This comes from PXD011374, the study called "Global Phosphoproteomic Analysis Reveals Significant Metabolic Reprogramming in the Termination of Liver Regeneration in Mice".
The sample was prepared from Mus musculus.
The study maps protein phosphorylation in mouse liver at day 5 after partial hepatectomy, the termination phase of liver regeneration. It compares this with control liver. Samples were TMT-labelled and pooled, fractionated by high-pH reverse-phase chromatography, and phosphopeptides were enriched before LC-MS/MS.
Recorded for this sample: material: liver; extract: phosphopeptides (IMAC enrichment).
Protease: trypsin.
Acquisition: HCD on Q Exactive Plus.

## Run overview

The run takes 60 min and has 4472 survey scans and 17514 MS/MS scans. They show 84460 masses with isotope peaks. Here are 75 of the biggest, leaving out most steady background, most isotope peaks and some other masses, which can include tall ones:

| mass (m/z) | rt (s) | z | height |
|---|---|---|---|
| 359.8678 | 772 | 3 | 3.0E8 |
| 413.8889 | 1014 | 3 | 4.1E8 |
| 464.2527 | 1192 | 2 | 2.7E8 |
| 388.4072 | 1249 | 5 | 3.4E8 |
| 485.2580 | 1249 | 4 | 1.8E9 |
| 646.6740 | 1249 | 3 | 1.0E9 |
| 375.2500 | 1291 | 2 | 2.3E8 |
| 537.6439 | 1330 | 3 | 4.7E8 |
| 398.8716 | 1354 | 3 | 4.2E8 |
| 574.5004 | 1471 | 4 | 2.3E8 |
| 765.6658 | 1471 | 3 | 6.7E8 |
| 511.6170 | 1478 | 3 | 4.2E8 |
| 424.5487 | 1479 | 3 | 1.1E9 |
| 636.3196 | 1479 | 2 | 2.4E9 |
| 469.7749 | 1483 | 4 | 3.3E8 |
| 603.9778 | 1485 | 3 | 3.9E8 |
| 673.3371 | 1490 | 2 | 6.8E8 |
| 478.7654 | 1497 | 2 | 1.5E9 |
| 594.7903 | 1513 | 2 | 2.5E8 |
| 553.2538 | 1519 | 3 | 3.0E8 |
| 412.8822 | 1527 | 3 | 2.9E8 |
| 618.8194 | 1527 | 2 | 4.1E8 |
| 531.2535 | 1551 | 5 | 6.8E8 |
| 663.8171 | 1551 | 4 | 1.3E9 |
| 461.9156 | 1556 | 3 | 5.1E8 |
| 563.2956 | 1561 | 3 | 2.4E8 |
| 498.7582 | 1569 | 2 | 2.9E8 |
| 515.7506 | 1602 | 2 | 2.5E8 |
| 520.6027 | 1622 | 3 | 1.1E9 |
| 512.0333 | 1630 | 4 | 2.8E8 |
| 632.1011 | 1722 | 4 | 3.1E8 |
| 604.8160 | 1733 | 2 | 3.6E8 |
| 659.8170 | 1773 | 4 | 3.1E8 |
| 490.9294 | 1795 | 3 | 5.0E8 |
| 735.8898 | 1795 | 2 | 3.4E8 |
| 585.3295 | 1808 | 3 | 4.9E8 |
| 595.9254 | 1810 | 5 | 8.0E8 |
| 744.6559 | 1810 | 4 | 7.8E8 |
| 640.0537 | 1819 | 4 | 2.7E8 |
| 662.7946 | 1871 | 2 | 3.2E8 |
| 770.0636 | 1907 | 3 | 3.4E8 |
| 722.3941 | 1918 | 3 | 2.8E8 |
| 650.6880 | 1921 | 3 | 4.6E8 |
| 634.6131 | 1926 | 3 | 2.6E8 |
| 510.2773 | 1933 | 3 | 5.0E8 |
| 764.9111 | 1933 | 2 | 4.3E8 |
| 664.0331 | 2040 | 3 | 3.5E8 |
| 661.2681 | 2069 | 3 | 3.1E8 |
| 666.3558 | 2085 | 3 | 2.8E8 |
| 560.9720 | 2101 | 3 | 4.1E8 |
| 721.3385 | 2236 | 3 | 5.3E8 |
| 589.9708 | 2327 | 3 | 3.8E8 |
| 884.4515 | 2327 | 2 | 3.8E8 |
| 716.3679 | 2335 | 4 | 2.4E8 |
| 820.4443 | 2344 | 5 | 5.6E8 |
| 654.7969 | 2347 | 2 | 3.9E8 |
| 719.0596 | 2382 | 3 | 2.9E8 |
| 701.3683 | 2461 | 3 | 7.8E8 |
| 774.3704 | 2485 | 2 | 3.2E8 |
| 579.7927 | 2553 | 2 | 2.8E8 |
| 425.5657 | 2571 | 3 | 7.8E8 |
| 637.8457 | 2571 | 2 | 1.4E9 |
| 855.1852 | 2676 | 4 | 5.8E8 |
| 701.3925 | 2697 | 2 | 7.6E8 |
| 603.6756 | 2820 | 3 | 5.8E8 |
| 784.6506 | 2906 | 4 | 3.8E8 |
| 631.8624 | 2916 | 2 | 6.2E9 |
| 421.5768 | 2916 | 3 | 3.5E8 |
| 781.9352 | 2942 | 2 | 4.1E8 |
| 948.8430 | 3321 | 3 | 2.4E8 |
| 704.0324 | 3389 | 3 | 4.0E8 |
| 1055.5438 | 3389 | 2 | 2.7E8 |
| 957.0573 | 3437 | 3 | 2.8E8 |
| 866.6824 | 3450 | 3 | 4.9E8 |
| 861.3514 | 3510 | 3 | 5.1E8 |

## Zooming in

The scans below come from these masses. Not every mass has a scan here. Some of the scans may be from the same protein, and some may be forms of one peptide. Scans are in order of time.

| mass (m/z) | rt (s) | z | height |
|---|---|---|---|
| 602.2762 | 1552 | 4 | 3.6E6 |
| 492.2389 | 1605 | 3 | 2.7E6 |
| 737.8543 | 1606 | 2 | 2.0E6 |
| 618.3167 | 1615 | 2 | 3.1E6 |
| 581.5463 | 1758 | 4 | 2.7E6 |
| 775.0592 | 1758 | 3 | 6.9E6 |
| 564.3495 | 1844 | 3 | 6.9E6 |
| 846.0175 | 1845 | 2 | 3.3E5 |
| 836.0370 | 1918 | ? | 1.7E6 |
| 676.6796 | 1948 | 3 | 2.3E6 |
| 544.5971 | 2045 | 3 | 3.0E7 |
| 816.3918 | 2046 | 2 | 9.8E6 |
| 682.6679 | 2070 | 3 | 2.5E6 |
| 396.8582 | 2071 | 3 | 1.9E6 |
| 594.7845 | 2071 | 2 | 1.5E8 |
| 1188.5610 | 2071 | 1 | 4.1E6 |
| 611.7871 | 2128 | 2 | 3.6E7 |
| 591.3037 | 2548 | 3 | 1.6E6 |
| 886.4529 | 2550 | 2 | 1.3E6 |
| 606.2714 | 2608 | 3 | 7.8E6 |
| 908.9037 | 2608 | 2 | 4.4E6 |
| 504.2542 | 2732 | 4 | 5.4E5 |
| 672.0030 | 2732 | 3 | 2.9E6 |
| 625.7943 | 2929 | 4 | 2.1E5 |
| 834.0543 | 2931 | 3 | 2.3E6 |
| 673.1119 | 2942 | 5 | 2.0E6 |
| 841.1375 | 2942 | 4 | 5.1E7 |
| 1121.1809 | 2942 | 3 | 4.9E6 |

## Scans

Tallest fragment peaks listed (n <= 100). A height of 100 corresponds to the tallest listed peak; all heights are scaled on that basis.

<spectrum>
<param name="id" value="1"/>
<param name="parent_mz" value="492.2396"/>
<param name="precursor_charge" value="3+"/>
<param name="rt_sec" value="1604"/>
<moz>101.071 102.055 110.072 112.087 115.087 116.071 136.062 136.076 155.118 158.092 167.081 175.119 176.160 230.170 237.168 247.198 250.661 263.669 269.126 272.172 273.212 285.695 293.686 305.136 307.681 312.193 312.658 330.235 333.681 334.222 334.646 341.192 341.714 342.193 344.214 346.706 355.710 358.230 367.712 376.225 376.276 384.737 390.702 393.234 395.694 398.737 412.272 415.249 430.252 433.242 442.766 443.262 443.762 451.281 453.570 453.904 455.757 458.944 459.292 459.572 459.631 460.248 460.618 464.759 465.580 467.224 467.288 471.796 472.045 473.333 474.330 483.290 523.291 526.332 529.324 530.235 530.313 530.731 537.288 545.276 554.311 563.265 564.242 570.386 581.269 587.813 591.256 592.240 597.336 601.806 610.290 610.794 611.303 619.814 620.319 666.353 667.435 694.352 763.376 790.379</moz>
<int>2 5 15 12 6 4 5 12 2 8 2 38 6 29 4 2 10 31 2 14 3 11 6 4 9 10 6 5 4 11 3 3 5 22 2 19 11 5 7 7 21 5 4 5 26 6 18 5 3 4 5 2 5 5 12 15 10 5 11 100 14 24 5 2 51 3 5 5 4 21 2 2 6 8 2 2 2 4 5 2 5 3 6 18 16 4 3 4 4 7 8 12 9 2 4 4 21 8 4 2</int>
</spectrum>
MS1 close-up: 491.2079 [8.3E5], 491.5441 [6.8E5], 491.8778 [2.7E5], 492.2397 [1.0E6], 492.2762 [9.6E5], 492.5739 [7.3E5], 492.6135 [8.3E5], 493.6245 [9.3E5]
Explained peaks: imm(E) = 102.055, imm(R-NH3) = 112.087, imm(Y) = 136.076, y(1)-NH3 = 158.092, y(1) = 175.119, cleaved tag = 230.170, b(2) 2+ = 250.661, b(3) 2+ = 307.681, b(4)-H3PO4 2+ = 342.193, b(1) = 344.214, b(5)-H3PO4 2+ = 398.737, b(6)-H3PO4 2+ = 455.757, y(3) = 467.224, b(2)-NH3 = 483.290, b(7)-H3PO4 2+ = 537.288, y(4)-NH3 = 564.242, y(4) = 581.269, b(3)-NH3 = 597.336, b(8)-H3PO4 2+ = 601.806, y(5) = 694.352, y(6)-H3PO4 = 763.376
Rank 1: [TMT6plex]-NRNS[Phospho]INYER
Confidence: almost certain
From: Bone morphogenetic protein receptor type-2 (Bmpr2, O35607)

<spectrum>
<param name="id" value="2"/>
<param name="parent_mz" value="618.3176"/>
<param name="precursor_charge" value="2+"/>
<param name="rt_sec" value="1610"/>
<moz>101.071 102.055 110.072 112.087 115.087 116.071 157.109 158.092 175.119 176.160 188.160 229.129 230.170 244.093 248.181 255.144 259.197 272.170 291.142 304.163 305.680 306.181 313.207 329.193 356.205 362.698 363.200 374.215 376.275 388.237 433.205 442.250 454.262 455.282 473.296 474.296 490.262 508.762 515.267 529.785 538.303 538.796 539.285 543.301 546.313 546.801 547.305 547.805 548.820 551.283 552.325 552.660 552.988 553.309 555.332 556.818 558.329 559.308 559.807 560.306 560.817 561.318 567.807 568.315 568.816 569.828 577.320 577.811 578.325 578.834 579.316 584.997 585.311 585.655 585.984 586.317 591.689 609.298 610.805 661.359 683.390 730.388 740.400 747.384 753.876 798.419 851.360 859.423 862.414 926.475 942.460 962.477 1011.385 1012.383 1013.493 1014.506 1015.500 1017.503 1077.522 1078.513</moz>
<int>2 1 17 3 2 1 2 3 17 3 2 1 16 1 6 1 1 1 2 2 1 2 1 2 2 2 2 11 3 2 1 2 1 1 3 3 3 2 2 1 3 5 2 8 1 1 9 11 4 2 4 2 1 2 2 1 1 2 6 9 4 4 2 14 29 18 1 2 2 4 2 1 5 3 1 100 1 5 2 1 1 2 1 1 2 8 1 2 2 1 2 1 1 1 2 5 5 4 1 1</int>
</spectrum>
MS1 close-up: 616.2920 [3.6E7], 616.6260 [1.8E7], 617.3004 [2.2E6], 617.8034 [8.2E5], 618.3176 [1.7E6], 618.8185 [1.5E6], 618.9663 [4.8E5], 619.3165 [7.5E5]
Explained peaks: imm(Q) = 101.071, imm(E) = 102.055, imm(R-NH3) = 112.087, y(1)-H2O = 157.109, y(1)-NH3 = 158.092, y(1) = 175.119, y(2)-NH3 = 229.129, cleaved tag = 230.170, y(3)-H2O = 356.205, y(3) = 374.215, b(2)-CH4SO = 442.250, b(3)-CH4SO = 555.332, p-CH4SO 2+ = 586.317, b(4)-CH4SO = 683.390, y(6) = 730.388, b(4) = 747.384, b(5)-CH4SO = 798.419, y(7) = 859.423, b(5) = 862.414, b(6)-CH4SO = 926.475
Rank 1: [TMT6plex]-M[Oxidation]ELQDQAR
Confidence: highly likely
From: Acyl-CoA dehydrogenase family member 11 (Acad11, Q80XL6)

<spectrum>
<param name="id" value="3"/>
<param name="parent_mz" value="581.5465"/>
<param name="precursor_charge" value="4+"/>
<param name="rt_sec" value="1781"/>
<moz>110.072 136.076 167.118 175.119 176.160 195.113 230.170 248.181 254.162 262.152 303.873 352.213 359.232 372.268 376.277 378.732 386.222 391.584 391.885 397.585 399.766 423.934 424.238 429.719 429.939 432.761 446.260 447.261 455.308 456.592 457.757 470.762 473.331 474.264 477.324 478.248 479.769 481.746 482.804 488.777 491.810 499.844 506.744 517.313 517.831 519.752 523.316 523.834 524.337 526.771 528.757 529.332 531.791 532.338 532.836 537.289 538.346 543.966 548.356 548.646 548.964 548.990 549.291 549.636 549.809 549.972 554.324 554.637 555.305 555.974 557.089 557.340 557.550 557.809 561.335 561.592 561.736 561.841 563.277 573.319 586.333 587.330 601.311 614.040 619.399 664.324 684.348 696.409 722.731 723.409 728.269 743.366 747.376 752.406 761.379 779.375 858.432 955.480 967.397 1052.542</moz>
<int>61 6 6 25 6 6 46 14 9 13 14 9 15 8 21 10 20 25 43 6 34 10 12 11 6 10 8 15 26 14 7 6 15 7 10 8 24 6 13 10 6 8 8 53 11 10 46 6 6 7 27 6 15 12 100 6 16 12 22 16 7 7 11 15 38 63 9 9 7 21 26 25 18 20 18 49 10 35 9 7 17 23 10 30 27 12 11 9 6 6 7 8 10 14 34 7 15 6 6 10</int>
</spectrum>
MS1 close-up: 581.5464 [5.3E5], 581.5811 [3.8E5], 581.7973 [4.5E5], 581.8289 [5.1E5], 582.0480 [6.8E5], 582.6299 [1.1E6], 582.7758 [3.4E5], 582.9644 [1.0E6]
Explained peaks: y(1) = 175.119, cleaved tag = 230.170, y(2) = 262.152, b(2) 2+ = 372.268, y(8) 2+ = 429.719, b(4)-H3PO4 2+ = 455.308, y(9) 2+ = 478.248, y(10) 2+ = 526.771, y(5) = 563.277, b(6)-H3PO4 2+ = 587.330, y(6) = 664.324, y(7)-H2O = 743.366, y(7) = 761.379, y(8) = 858.432, y(9) = 955.480, y(10) = 1052.542
Rank 1: [TMT6plex]-RK[TMT6plex]PS[Phospho]PS[Phospho]PPPPTATESR
Confidence: highly likely
From: SWI/SNF complex subunit SMARCC1 (Smarcc1, P97496)

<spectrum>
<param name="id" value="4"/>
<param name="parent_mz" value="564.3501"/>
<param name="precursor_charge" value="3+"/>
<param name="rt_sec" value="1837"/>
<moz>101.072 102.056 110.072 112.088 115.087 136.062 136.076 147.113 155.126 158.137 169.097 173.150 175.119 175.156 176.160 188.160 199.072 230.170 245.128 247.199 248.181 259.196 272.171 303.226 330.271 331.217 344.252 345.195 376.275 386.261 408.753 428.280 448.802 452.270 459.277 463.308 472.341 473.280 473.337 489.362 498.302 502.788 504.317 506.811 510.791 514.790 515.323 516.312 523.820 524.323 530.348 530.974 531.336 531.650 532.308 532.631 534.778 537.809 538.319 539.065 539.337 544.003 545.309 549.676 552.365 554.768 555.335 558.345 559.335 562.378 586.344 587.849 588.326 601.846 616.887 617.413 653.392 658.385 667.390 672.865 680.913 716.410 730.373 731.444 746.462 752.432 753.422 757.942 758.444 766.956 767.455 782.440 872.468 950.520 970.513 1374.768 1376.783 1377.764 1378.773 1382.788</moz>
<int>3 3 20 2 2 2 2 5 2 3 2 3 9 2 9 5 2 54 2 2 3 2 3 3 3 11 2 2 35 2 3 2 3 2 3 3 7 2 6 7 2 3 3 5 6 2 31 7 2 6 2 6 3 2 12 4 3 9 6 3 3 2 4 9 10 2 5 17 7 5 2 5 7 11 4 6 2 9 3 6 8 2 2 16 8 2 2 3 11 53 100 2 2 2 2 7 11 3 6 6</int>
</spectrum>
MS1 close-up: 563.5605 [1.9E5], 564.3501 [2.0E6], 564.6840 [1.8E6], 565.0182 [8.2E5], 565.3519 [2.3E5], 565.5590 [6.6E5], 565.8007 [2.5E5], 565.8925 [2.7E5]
Explained peaks: imm(Q) = 101.072, imm(E) = 102.056, cleaved tag = 230.170, a(1) = 303.226, b(1) = 331.217, y(1) = 376.275, b(2) = 459.277, y(2)-NH3 = 472.341, y(2) = 489.362, b(5) 2+ = 537.809, y(5) 2+ = 552.365, p-H2O 3+ = 558.345, b(3) = 588.326, b(6) 2+ = 601.846, y(6) 2+ = 616.887, y(3) = 617.413, b(7) 2+ = 658.385, y(7) 2+ = 680.913, y(4) = 746.462
Rank 1: [TMT6plex]-TQEK[TMT6plex]EQIK[TMT6plex]
Confidence: almost certain
From: Keratin, type II cytoskeletal 8 (Krt8, P11679) (or a close relative)

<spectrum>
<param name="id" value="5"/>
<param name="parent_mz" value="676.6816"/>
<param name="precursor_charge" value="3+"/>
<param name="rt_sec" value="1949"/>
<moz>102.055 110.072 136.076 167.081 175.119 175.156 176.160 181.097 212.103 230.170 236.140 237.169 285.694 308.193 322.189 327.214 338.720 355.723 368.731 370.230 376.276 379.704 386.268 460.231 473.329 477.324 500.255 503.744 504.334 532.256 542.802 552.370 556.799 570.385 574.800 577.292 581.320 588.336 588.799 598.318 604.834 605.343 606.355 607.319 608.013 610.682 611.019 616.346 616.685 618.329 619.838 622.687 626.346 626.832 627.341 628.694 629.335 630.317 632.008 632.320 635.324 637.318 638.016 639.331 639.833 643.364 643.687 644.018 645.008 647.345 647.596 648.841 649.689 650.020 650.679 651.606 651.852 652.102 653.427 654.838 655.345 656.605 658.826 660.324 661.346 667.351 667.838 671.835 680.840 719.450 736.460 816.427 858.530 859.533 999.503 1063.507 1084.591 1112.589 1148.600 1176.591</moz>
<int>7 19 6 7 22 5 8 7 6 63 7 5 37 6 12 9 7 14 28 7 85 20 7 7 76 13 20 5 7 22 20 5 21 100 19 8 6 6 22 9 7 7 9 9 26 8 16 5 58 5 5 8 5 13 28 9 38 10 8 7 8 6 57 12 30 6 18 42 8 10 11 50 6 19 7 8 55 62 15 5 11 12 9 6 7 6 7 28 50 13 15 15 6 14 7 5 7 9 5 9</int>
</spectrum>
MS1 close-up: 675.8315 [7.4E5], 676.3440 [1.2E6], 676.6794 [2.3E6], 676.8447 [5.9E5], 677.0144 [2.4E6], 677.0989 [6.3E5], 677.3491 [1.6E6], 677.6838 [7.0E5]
Explained peaks: imm(E) = 102.055, cleaved tag = 230.170, y(2) 2+ = 237.169, y(3) 2+ = 285.694, b(3) 2+ = 322.189, y(4)-H3PO4 2+ = 327.214, y(1) = 376.276, b(1) = 386.268, b(5) 2+ = 460.231, y(2) = 473.329, b(6) 2+ = 503.744, b(7) 2+ = 532.256, y(3)-H2O = 552.370, y(3) = 570.385, b(8) 2+ = 588.799, b(3)-NH3 = 626.346, b(9)-H2O 2+ = 630.317, b(9) 2+ = 639.331, b(3) = 643.364, p-H3PO4 3+ = 644.018, y(4)-H3PO4 = 653.427, p-CH4SO 3+ = 655.345, b(10)-H3PO4 2+ = 680.840, b(7)-CH4SO = 999.503, b(7) = 1063.507, b(8)-CH4SO = 1112.589, a(8) = 1148.600, b(8) = 1176.591
Rank 1: [TMT6plex]-RQEM[Oxidation]ESGITT[Phospho]PPK[TMT6plex]
Confidence: highly likely
From: Neurofibromin (Nf1, Q04690)

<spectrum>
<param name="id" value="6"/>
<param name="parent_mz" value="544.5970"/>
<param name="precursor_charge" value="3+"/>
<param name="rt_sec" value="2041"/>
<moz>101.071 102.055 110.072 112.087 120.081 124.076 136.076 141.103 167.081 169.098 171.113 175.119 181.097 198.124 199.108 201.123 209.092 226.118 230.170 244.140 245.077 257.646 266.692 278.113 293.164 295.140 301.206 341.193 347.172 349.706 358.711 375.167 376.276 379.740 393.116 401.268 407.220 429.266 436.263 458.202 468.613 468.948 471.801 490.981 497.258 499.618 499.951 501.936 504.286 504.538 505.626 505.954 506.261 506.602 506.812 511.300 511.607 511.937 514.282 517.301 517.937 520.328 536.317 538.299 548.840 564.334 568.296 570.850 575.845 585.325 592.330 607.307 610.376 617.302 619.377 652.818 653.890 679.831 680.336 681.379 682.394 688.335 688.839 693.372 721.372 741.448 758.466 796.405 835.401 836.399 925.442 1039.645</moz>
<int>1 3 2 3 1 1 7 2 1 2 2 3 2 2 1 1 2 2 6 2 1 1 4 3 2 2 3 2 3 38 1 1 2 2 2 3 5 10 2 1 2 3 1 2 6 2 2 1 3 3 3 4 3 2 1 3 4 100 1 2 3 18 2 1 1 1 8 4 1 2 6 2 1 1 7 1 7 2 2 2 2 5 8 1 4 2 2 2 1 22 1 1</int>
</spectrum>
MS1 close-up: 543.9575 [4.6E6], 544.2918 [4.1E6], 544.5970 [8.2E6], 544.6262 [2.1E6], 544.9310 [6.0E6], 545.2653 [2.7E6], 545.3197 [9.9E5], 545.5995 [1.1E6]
Explained peaks: imm(Q) = 101.071, imm(E) = 102.055, imm(R-NH3) = 112.087, imm(Y) = 136.076, y(1) = 175.119, cleaved tag = 230.170, y(2)-H3PO4 = 244.140, int(ED) = 245.077, y(4)-H3PO4 2+ = 257.646, y(5)-H3PO4 2+ = 293.164, b(1) = 301.206, y(6)-H3PO4 2+ = 349.706, a(2) = 401.268, y(7)-H3PO4 2+ = 407.220, b(2) = 429.266, p-H3PO4 3+ = 511.937, y(4)-H3PO4 = 514.282, a(3) = 564.334, y(5)-H3PO4 = 585.325, b(3) = 592.330, y(10)-H3PO4 2+ = 617.302, b(4) = 721.372, b(5) = 836.399
Rank 1: [TMT6plex]-AQYEDIANRS[Phospho]R
Confidence: almost certain
From: Keratin, type II cytoskeletal 8 (Krt8, P11679) (or a close relative)

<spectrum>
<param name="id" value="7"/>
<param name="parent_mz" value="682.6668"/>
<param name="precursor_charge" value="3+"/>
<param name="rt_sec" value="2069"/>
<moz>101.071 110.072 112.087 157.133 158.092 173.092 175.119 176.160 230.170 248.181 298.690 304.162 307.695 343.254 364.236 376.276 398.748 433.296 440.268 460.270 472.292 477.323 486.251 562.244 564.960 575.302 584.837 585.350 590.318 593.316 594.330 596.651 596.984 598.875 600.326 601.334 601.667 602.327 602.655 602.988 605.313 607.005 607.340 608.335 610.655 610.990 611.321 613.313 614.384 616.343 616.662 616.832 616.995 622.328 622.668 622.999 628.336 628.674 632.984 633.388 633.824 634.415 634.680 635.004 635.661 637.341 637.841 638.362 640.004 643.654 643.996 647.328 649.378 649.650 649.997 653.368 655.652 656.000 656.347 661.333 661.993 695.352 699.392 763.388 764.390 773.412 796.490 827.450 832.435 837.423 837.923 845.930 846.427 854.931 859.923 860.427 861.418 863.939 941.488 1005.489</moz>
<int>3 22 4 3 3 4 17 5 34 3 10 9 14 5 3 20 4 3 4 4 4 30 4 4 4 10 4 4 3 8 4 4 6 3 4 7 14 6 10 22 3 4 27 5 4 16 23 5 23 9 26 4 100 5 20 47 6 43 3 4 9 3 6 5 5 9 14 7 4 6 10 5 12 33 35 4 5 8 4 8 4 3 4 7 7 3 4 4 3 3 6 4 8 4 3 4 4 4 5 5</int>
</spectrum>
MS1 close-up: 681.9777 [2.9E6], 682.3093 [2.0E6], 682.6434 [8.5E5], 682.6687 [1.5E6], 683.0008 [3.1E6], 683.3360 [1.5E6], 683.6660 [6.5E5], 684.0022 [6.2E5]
Explained peaks: imm(Q) = 101.071, imm(H) = 110.072, cleaved tag = 230.170, y(3)-H2O 2+ = 298.690, y(3) 2+ = 307.695, b(1) = 343.254, y(4) 2+ = 364.236, y(1) = 376.276, y(5)-H3PO4 2+ = 398.748, b(2) = 472.292, y(2) = 477.323, y(8)-H3PO4 2+ = 593.316, y(3) = 614.384, b(4) = 616.343, p-CH4SO 3+ = 661.333, y(10)-H3PO4 2+ = 695.352, b(5)-CH4SO = 699.392, b(5) = 763.388, y(5)-H3PO4 = 796.490, b(6)-CH4SO = 827.450, b(7)-CH4SO = 941.488, b(7) = 1005.489
Rank 1: [TMT6plex]-LESGM[Oxidation]QNM[Oxidation]S[Phospho]IHTK[TMT6plex]
Confidence: almost certain
From: Keratin, type II cytoskeletal 8 (Krt8, P11679) (or a close relative)

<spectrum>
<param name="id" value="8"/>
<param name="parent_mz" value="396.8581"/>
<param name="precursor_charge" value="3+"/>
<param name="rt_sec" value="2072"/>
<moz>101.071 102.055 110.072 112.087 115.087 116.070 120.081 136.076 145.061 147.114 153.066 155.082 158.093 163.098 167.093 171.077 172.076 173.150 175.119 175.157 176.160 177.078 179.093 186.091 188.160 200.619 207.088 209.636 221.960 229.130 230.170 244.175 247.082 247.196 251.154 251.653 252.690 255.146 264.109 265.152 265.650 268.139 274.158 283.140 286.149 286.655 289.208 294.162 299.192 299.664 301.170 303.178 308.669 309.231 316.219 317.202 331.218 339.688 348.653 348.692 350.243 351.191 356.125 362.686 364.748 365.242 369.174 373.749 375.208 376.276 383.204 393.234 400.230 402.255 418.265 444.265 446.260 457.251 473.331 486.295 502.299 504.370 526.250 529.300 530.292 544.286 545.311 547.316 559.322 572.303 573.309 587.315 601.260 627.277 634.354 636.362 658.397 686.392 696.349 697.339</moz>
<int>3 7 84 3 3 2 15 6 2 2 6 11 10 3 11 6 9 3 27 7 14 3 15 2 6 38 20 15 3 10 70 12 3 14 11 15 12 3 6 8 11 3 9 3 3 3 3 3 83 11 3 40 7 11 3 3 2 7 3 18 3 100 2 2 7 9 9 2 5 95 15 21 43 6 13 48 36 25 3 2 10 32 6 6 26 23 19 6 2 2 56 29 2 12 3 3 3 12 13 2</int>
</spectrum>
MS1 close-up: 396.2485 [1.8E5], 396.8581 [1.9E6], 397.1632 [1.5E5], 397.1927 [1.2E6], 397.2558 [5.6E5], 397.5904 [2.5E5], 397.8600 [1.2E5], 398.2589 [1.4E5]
Explained peaks: imm(R-NH3) = 112.087, imm(F) = 120.081, y(1)-NH3 = 158.093, y(1) = 175.119, y(4) 2+ = 200.619, y(5) 2+ = 229.130, cleaved tag = 230.170, int(GPGA) = 283.140, y(3)-NH3 = 286.149, y(3) = 303.178, a(1) = 369.174, y(4)-NH3 = 383.204, y(4) = 400.230, b(2)-H3PO4 = 446.260, y(5) = 457.251, y(6) = 544.286, b(3)-H2O = 627.277
Rank 1: [TMT6plex]-S[Phospho]FTSGPGAR
Confidence: highly likely
Other candidates: [TMT6plex]-SFT[Phospho]SGPGAR - less likely
From: Keratin, type II cytoskeletal 8 (Krt8, P11679) (or a close relative)

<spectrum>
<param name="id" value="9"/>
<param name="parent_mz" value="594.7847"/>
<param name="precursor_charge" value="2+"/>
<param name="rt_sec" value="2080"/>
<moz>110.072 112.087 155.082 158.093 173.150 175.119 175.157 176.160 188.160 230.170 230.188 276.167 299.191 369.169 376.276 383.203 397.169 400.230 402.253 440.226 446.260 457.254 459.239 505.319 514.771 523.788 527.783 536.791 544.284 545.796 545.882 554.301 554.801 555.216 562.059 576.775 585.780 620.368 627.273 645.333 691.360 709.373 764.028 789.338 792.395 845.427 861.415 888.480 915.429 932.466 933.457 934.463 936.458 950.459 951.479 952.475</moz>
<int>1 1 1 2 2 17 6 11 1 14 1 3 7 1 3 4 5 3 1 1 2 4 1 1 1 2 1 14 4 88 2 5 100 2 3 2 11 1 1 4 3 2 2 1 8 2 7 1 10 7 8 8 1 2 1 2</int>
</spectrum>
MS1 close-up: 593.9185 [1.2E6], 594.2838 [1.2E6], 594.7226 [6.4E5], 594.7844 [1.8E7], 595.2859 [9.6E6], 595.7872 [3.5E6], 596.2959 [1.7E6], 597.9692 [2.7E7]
The same neutral mass as scan 8, in a different charge state and at about the same time. Recurring here: scan 8's y(1), y(4), y(5) and y(6).
Explained peaks: imm(R-NH3) = 112.087, int(GP) = 155.082, y(1)-NH3 = 158.093, y(1) = 175.119, cleaved tag = 230.170, y(4)-NH3 = 383.203, b(1) = 397.169, y(4) = 400.230, y(5)-NH3 = 440.226, b(2)-H3PO4 = 446.260, y(5) = 457.254, y(6) = 544.284, p-H3PO4 2+ = 545.796, p-H2O 2+ = 585.780, b(3)-H2O = 627.273, y(7) = 645.333, b(5)-H3PO4 = 691.360, b(5) = 789.338, y(8) = 792.395
Rank 1: [TMT6plex]-S[Phospho]FTSGPGAR
Confidence: almost certain
From: Keratin, type II cytoskeletal 8 (Krt8, P11679) (or a close relative)

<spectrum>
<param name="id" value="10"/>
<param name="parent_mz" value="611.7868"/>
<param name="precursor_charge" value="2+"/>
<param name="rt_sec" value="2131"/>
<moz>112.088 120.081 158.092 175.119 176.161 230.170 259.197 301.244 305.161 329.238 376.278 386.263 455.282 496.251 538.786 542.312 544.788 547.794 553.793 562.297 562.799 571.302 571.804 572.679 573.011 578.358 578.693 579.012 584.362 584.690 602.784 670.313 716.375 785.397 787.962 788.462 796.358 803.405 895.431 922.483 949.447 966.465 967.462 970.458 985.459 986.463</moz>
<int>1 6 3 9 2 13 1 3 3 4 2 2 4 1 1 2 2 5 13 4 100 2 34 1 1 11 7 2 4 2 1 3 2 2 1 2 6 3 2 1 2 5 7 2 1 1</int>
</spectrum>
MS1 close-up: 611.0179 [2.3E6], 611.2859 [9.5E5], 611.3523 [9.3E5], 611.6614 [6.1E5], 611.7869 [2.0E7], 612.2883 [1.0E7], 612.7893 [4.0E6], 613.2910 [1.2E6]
Explained peaks: imm(R-NH3) = 112.088, imm(F) = 120.081, y(1)-NH3 = 158.092, y(1) = 175.119, cleaved tag = 230.170, a(1) = 301.244, y(2)-NH3 = 305.161, b(1) = 329.238, b(2) = 386.263, b(3)-H3PO4 = 455.282, y(4) = 496.251, b(4)-H3PO4 = 542.312, p-H3PO4 2+ = 562.799, p-H2O 2+ = 602.784, y(6) = 670.313, b(6)-H3PO4 = 716.375, b(7)-H3PO4 = 803.405
Rank 1: [TMT6plex]-VGS[Phospho]SSSSFR
Confidence: highly likely
From: Keratin, type II cytoskeletal 8 (Krt8, P11679) (or a close relative)

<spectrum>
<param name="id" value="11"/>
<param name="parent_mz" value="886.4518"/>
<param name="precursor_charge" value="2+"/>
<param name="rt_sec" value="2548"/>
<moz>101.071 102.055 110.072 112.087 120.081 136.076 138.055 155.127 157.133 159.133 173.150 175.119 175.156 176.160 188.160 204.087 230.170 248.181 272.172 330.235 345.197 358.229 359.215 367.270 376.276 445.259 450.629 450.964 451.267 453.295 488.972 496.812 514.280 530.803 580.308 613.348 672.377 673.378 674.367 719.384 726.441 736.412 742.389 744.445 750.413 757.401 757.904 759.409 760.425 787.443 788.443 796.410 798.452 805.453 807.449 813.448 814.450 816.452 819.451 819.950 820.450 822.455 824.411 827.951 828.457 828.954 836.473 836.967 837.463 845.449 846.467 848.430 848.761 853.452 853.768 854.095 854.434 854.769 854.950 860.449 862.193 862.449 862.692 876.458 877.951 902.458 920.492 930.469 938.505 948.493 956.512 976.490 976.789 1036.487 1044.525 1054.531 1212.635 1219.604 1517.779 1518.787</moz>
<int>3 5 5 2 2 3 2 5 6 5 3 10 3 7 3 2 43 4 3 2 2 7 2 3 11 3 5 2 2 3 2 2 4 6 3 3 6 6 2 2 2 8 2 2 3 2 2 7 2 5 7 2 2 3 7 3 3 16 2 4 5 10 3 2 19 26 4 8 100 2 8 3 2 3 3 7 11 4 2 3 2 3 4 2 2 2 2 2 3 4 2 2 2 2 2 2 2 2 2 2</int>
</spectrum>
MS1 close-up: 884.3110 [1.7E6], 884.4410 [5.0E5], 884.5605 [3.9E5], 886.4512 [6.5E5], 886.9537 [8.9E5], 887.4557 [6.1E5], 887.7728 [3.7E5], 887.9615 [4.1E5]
Explained peaks: imm(Q) = 101.071, imm(E) = 102.055, imm(R-NH3) = 112.087, imm(Y) = 136.076, y(1) = 175.119, cleaved tag = 230.170, a(1) = 330.235, b(1) = 358.229, b(2) = 445.259, y(3) = 451.267, b(3)-H3PO4 = 514.280, y(4) = 580.308, b(4)-H3PO4 = 613.348, y(5)-NH3 = 719.384, b(5)-H3PO4 = 726.441, y(5) = 736.412, b(11)-H3PO4 2+ = 750.413, b(5) = 824.411, p-H3PO4 2+ = 837.463, y(7) = 948.493, b(7) = 1036.487
Rank 1: [TMT6plex]-QSS[Phospho]VIPDREYLR
Confidence: highly likely
From: Pyridoxine-5'-phosphate oxidase (Pnpo, Q91XF0)

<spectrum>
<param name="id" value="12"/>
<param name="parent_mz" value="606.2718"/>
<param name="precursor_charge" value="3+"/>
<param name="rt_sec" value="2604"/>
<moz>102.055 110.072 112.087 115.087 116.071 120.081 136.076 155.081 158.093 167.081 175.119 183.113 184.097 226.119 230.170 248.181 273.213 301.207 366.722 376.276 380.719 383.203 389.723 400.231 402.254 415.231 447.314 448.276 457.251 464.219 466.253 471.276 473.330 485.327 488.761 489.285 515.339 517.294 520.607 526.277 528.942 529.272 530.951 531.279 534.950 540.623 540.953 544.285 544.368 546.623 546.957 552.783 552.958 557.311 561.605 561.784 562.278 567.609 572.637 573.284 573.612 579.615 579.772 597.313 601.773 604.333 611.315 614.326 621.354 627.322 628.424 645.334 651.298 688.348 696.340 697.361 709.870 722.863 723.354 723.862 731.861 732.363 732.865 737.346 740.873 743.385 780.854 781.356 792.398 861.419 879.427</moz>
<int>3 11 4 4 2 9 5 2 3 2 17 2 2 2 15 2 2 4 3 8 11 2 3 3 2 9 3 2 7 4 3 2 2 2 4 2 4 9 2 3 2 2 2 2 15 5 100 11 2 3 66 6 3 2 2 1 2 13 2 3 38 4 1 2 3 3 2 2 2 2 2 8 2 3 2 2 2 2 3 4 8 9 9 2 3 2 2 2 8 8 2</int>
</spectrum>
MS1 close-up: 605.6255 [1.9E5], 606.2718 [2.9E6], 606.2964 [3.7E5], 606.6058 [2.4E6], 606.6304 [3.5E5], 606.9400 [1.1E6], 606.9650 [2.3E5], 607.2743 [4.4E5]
Relative to scan 9, the neutral mass is about 628.24 Da heavier. Recurring here: scan 9's y(1), y(4), y(5), y(6), y(7) and y(8).
Explained peaks: imm(R-NH3) = 112.087, imm(F) = 120.081, y(1)-NH3 = 158.093, y(1) = 175.119, int(PGA) = 226.119, cleaved tag = 230.170, a(1) = 273.213, b(1) = 301.207, b(5)-H3PO4 2+ = 380.719, y(4)-NH3 = 383.203, y(4) = 400.231, b(2) = 448.276, y(5) = 457.251, b(6)-H3PO4 2+ = 464.219, b(3)-H3PO4 = 517.294, y(6)-H2O = 526.277, y(6) = 544.285, y(11)-H3PO4 2+ = 552.783, p-H3PO4 3+ = 573.612, y(11) 2+ = 601.773, b(4)-H3PO4 = 604.333, y(7)-H2O = 627.322, y(7) = 645.334, b(12)-H3PO4 2+ = 737.346, y(8) = 792.398, y(9)-H3PO4 = 861.419
Rank 1: [TMT6plex]-AFS[Phospho]SRS[Phospho]FTSGPGAR
Confidence: highly likely
From: Keratin, type II cytoskeletal 8 (Krt8, P11679) (or a close relative)

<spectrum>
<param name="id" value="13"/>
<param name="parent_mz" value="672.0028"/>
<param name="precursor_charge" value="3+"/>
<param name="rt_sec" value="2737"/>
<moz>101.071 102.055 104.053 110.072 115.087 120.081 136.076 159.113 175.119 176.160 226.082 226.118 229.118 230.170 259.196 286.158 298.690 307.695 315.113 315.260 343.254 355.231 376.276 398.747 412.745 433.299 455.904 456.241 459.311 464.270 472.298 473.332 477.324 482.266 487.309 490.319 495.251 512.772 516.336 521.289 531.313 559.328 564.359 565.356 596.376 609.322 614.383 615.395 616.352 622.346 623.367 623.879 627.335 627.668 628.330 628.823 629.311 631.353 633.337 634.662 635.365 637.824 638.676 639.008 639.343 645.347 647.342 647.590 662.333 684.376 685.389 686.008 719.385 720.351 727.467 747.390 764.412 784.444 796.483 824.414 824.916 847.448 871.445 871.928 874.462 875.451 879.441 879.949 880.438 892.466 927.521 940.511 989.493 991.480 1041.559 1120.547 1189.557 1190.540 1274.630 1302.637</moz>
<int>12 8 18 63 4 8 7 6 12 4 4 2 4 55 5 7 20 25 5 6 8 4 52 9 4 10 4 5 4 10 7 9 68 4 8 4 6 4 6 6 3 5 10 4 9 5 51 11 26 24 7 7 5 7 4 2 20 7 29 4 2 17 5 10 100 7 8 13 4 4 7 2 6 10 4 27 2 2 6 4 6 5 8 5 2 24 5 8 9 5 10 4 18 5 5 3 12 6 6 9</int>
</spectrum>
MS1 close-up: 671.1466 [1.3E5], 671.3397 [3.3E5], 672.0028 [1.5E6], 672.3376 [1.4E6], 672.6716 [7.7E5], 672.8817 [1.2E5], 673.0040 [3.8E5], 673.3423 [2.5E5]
Compared with scan 7, this peptide measures about 31.99 Da lighter. Shared peaks include scan 7's b(1), b(2), b(4), y(1), y(2), y(3) and y(3) 2+.
Explained peaks: imm(Q) = 101.071, imm(E) = 102.055, imm(M) = 104.053, imm(H) = 110.072, cleaved tag = 230.170, y(3)-H2O 2+ = 298.690, y(3) 2+ = 307.695, a(1) = 315.260, b(1) = 343.254, y(4)-H2O 2+ = 355.231, y(1) = 376.276, y(5)-H3PO4 2+ = 398.747, y(2)-H2O = 459.311, y(6)-H3PO4 2+ = 464.270, b(2) = 472.298, y(2) = 477.324, y(7)-H3PO4 2+ = 521.289, b(3) = 559.328, y(3)-H2O = 596.376, y(3) = 614.383, b(4) = 616.352, p-H3PO4 3+ = 639.343, b(11)-H3PO4 2+ = 720.351, y(4) = 727.467, b(5) = 747.390, y(5)-H3PO4 = 796.483, b(6) = 875.451, y(6)-H3PO4 = 927.521, b(7) = 989.493, b(9)-H3PO4 = 1189.557, b(10)-H3PO4 = 1302.637
Rank 1: [TMT6plex]-LESGMQNMS[Phospho]IHTK[TMT6plex]
Confidence: almost certain
From: Keratin, type II cytoskeletal 8 (Krt8, P11679) (or a close relative)

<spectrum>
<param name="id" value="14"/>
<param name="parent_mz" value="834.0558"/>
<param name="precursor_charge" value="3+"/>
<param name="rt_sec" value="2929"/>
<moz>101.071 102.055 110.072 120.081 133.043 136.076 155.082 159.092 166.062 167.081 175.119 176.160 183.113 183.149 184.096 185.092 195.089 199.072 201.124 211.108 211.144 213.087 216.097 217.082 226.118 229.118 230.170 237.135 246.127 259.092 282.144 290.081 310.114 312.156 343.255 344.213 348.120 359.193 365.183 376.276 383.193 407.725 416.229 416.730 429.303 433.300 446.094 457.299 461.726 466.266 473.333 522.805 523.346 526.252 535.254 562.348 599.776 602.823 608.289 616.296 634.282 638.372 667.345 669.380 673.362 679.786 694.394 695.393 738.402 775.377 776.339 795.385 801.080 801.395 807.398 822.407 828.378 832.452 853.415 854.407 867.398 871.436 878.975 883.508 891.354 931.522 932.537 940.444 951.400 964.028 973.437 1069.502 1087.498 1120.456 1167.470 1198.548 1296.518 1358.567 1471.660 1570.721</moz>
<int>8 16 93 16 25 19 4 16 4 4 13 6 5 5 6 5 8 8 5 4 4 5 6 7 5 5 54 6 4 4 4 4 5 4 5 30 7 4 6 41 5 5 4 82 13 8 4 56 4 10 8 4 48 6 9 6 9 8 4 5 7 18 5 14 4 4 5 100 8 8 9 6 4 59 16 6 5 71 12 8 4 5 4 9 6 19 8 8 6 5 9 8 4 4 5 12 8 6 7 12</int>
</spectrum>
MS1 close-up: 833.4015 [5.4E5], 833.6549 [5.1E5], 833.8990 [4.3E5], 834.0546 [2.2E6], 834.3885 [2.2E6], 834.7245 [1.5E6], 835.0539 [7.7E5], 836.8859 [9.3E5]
Explained peaks: imm(E) = 102.055, imm(H) = 110.072, imm(F) = 120.081, imm(C(cam)) = 133.043, int(LP-CO) = 183.149, int(PD-CO) = 185.092, int(HG) = 195.089, int(SE-H2O) = 199.072, int(LP) = 211.144, int(PD) = 213.087, int(SE) = 217.082, cleaved tag = 230.170, int(VH) = 237.135, int(EE) = 259.092, int(EC[Carbamidomethyl]) = 290.081, int(HGD) = 310.114, b(1) = 344.213, y(1) = 376.276, y(5)-H2O 2+ = 407.725, y(5) 2+ = 416.730, a(2) = 429.303, b(2) = 457.299, y(6) 2+ = 466.266, y(7) 2+ = 522.805, y(2) = 523.346, y(8) 2+ = 602.823, y(3) = 638.372, y(9) 2+ = 667.345, b(4) = 669.380, y(4) = 695.393, b(5)-H3PO4 = 738.402, y(11) 2+ = 775.377, p-H3PO4 3+ = 801.395, p-NH3 3+ = 828.378, y(5) = 832.452, b(6)-H3PO4 = 853.415, b(13)-H3PO4 2+ = 854.407, y(13)-H3PO4 2+ = 867.398, y(6) = 931.522, b(6) = 951.400, y(15)-H3PO4 2+ = 973.437, b(8)-H3PO4 = 1069.502, b(8) = 1167.470, b(9)-H3PO4 = 1198.548, b(9) = 1296.518, b(10)-H3PO4 = 1358.567, b(11)-H3PO4 = 1471.660, b(12)-H3PO4 = 1570.721
Rank 1: [TMT6plex]-NLPDS[Phospho]DSEEC[Carbamidomethyl]LVHGDFK[TMT6plex]
Confidence: highly likely
Other candidates: [TMT6plex]-NLPDSDS[Phospho]EEC[Carbamidomethyl]LVHGDFK[TMT6plex] - less likely
From: Acyl-CoA dehydrogenase family member 11 (Acad11, Q80XL6)

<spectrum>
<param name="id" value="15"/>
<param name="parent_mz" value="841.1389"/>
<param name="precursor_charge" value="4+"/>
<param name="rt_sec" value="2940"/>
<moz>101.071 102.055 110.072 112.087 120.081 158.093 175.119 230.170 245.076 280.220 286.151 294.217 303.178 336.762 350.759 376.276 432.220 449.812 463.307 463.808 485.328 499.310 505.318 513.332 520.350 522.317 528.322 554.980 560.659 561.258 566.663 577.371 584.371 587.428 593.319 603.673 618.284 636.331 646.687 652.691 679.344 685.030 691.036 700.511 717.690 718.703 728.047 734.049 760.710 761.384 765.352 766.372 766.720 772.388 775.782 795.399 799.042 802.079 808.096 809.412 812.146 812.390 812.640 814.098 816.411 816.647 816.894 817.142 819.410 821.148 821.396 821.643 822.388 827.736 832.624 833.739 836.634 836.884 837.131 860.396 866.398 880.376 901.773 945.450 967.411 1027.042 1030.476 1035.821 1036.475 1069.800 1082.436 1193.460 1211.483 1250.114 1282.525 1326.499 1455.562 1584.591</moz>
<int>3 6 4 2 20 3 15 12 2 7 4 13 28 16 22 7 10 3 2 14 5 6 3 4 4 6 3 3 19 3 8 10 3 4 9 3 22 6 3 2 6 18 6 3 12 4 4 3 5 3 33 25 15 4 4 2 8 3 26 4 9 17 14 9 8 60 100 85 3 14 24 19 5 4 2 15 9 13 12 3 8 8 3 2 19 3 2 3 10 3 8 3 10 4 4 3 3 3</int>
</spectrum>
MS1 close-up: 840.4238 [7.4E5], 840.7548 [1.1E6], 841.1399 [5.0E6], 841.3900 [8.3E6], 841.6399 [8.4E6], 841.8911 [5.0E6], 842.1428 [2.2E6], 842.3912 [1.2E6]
Explained peaks: imm(Q) = 101.071, imm(E) = 102.055, imm(R-NH3) = 112.087, imm(F) = 120.081, y(1)-NH3 = 158.093, y(1) = 175.119, cleaved tag = 230.170, int(DE) = 245.076, y(2)-NH3 = 286.151, b(1) 2+ = 294.217, y(2) = 303.178, b(2) 2+ = 350.759, y(3) = 432.220, b(4) 2+ = 463.808, b(8) 3+ = 499.310, b(5) 2+ = 520.350, b(9) 3+ = 554.980, y(4) = 561.258, b(6) 2+ = 577.371, b(1) = 587.428, b(10) 3+ = 593.319, y(5) = 618.284, b(11) 3+ = 636.331, b(12) 3+ = 679.344, b(2) = 700.511, b(13) 3+ = 717.690, b(14) 3+ = 760.710, y(6) = 765.352, b(15) 3+ = 799.042, y(19) 3+ = 812.640, p-H3PO4 4+ = 816.647, p-H3PO4 4+ isotope = 816.894, p-H3PO4 4+ 2nd isotope = 817.142, p-H2O 4+ = 836.634, p-NH3 4+ = 836.884, p-NH3 4+ isotope = 837.131, b(17) 3+ = 866.398, y(7) = 880.376, y(8) = 967.411, b(13)-H3PO4 2+ = 1027.042, y(9) = 1082.436, y(10)-H2O = 1193.460, y(10) = 1211.483, b(17)-H3PO4 2+ = 1250.114, y(21)-H3PO4 2+ = 1282.525, y(11) = 1326.499, y(12) = 1455.562, y(13) = 1584.591
Rank 1: [TMT6plex]-K[TMT6plex]LPELNWRS[Phospho]DEEDEDSDFGEEQR
Confidence: almost certain
From: Glycerol-3-phosphate acyltransferase 1, mitochondrial (Gpam, Q61586)

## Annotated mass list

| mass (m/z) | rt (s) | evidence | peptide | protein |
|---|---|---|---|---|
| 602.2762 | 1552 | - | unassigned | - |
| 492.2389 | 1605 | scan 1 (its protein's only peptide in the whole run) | [TMT6plex]-NRNS[Phospho]INYER | Bmpr2 (rests on one peptide) |
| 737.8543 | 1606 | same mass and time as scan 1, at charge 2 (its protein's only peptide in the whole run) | [TMT6plex]-NRNS[Phospho]INYER | Bmpr2 (rests on one peptide) |
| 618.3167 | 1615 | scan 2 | [TMT6plex]-M[Oxidation]ELQDQAR | Acad11 |
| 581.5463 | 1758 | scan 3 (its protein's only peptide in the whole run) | [TMT6plex]-RK[TMT6plex]PS[Phospho]PS[Phospho]PPPPTATESR | Smarcc1 (rests on one peptide) |
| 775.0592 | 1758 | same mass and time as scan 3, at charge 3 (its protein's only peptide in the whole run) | [TMT6plex]-RK[TMT6plex]PS[Phospho]PS[Phospho]PPPPTATESR | Smarcc1 (rests on one peptide) |
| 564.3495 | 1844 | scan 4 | [TMT6plex]-TQEK[TMT6plex]EQIK[TMT6plex] | Krt8 (or a close relative) |
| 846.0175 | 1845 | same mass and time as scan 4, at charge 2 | [TMT6plex]-TQEK[TMT6plex]EQIK[TMT6plex] | Krt8 (or a close relative) |
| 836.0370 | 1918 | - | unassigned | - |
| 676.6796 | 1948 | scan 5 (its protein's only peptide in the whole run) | [TMT6plex]-RQEM[Oxidation]ESGITT[Phospho]PPK[TMT6plex] | Nf1 (rests on one peptide) |
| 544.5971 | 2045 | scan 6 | [TMT6plex]-AQYEDIANRS[Phospho]R | Krt8 (or a close relative) |
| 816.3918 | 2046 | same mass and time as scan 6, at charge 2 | [TMT6plex]-AQYEDIANRS[Phospho]R | Krt8 (or a close relative) |
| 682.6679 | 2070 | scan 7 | [TMT6plex]-LESGM[Oxidation]QNM[Oxidation]S[Phospho]IHTK[TMT6plex] | Krt8 (or a close relative) |
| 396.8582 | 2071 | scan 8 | [TMT6plex]-S[Phospho]FTSGPGAR (site uncertain) | Krt8 (or a close relative) |
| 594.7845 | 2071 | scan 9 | [TMT6plex]-S[Phospho]FTSGPGAR | Krt8 (or a close relative) |
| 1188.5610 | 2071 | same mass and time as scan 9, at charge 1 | [TMT6plex]-S[Phospho]FTSGPGAR | Krt8 (or a close relative) |
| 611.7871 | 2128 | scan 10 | [TMT6plex]-VGS[Phospho]SSSSFR | Krt8 (or a close relative) |
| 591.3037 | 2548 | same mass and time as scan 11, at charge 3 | [TMT6plex]-QSS[Phospho]VIPDREYLR | Pnpo |
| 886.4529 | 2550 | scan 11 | [TMT6plex]-QSS[Phospho]VIPDREYLR | Pnpo |
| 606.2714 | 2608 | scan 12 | [TMT6plex]-AFS[Phospho]SRS[Phospho]FTSGPGAR | Krt8 (or a close relative) |
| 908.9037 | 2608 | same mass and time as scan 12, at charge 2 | [TMT6plex]-AFS[Phospho]SRS[Phospho]FTSGPGAR | Krt8 (or a close relative) |
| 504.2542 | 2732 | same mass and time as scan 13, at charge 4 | [TMT6plex]-LESGMQNMS[Phospho]IHTK[TMT6plex] | Krt8 (or a close relative) |
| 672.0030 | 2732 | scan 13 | [TMT6plex]-LESGMQNMS[Phospho]IHTK[TMT6plex] | Krt8 (or a close relative) |
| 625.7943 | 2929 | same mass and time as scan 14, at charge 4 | [TMT6plex]-NLPDS[Phospho]DSEEC[Carbamidomethyl]LVHGDFK[TMT6plex] (site uncertain) | Acad11 |
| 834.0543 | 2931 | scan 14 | [TMT6plex]-NLPDS[Phospho]DSEEC[Carbamidomethyl]LVHGDFK[TMT6plex] (site uncertain) | Acad11 |
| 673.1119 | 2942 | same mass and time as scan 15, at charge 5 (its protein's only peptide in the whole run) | [TMT6plex]-K[TMT6plex]LPELNWRS[Phospho]DEEDEDSDFGEEQR | Gpam (rests on one peptide) |
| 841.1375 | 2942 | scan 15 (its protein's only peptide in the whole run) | [TMT6plex]-K[TMT6plex]LPELNWRS[Phospho]DEEDEDSDFGEEQR | Gpam (rests on one peptide) |
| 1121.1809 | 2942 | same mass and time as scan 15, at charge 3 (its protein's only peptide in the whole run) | [TMT6plex]-K[TMT6plex]LPELNWRS[Phospho]DEEDEDSDFGEEQR | Gpam (rests on one peptide) |

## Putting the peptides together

- Scans 2 and 14: 2 peptides of Acyl-CoA dehydrogenase family member 11 (Acad11, Q80XL6). These scans cover residues 206-222 and 766-773 of its 779 residues.
- Scans 4, 6, 7, 8, 9, 10, 12 and 13: 6 peptides of Keratin, type II cytoskeletal 8 (Krt8, P11679). These scans cover residues 19-32, 41-49, 95-102, 271-281 and 408-420 of its 490 residues. 1 of the peptides could also come from a close relative.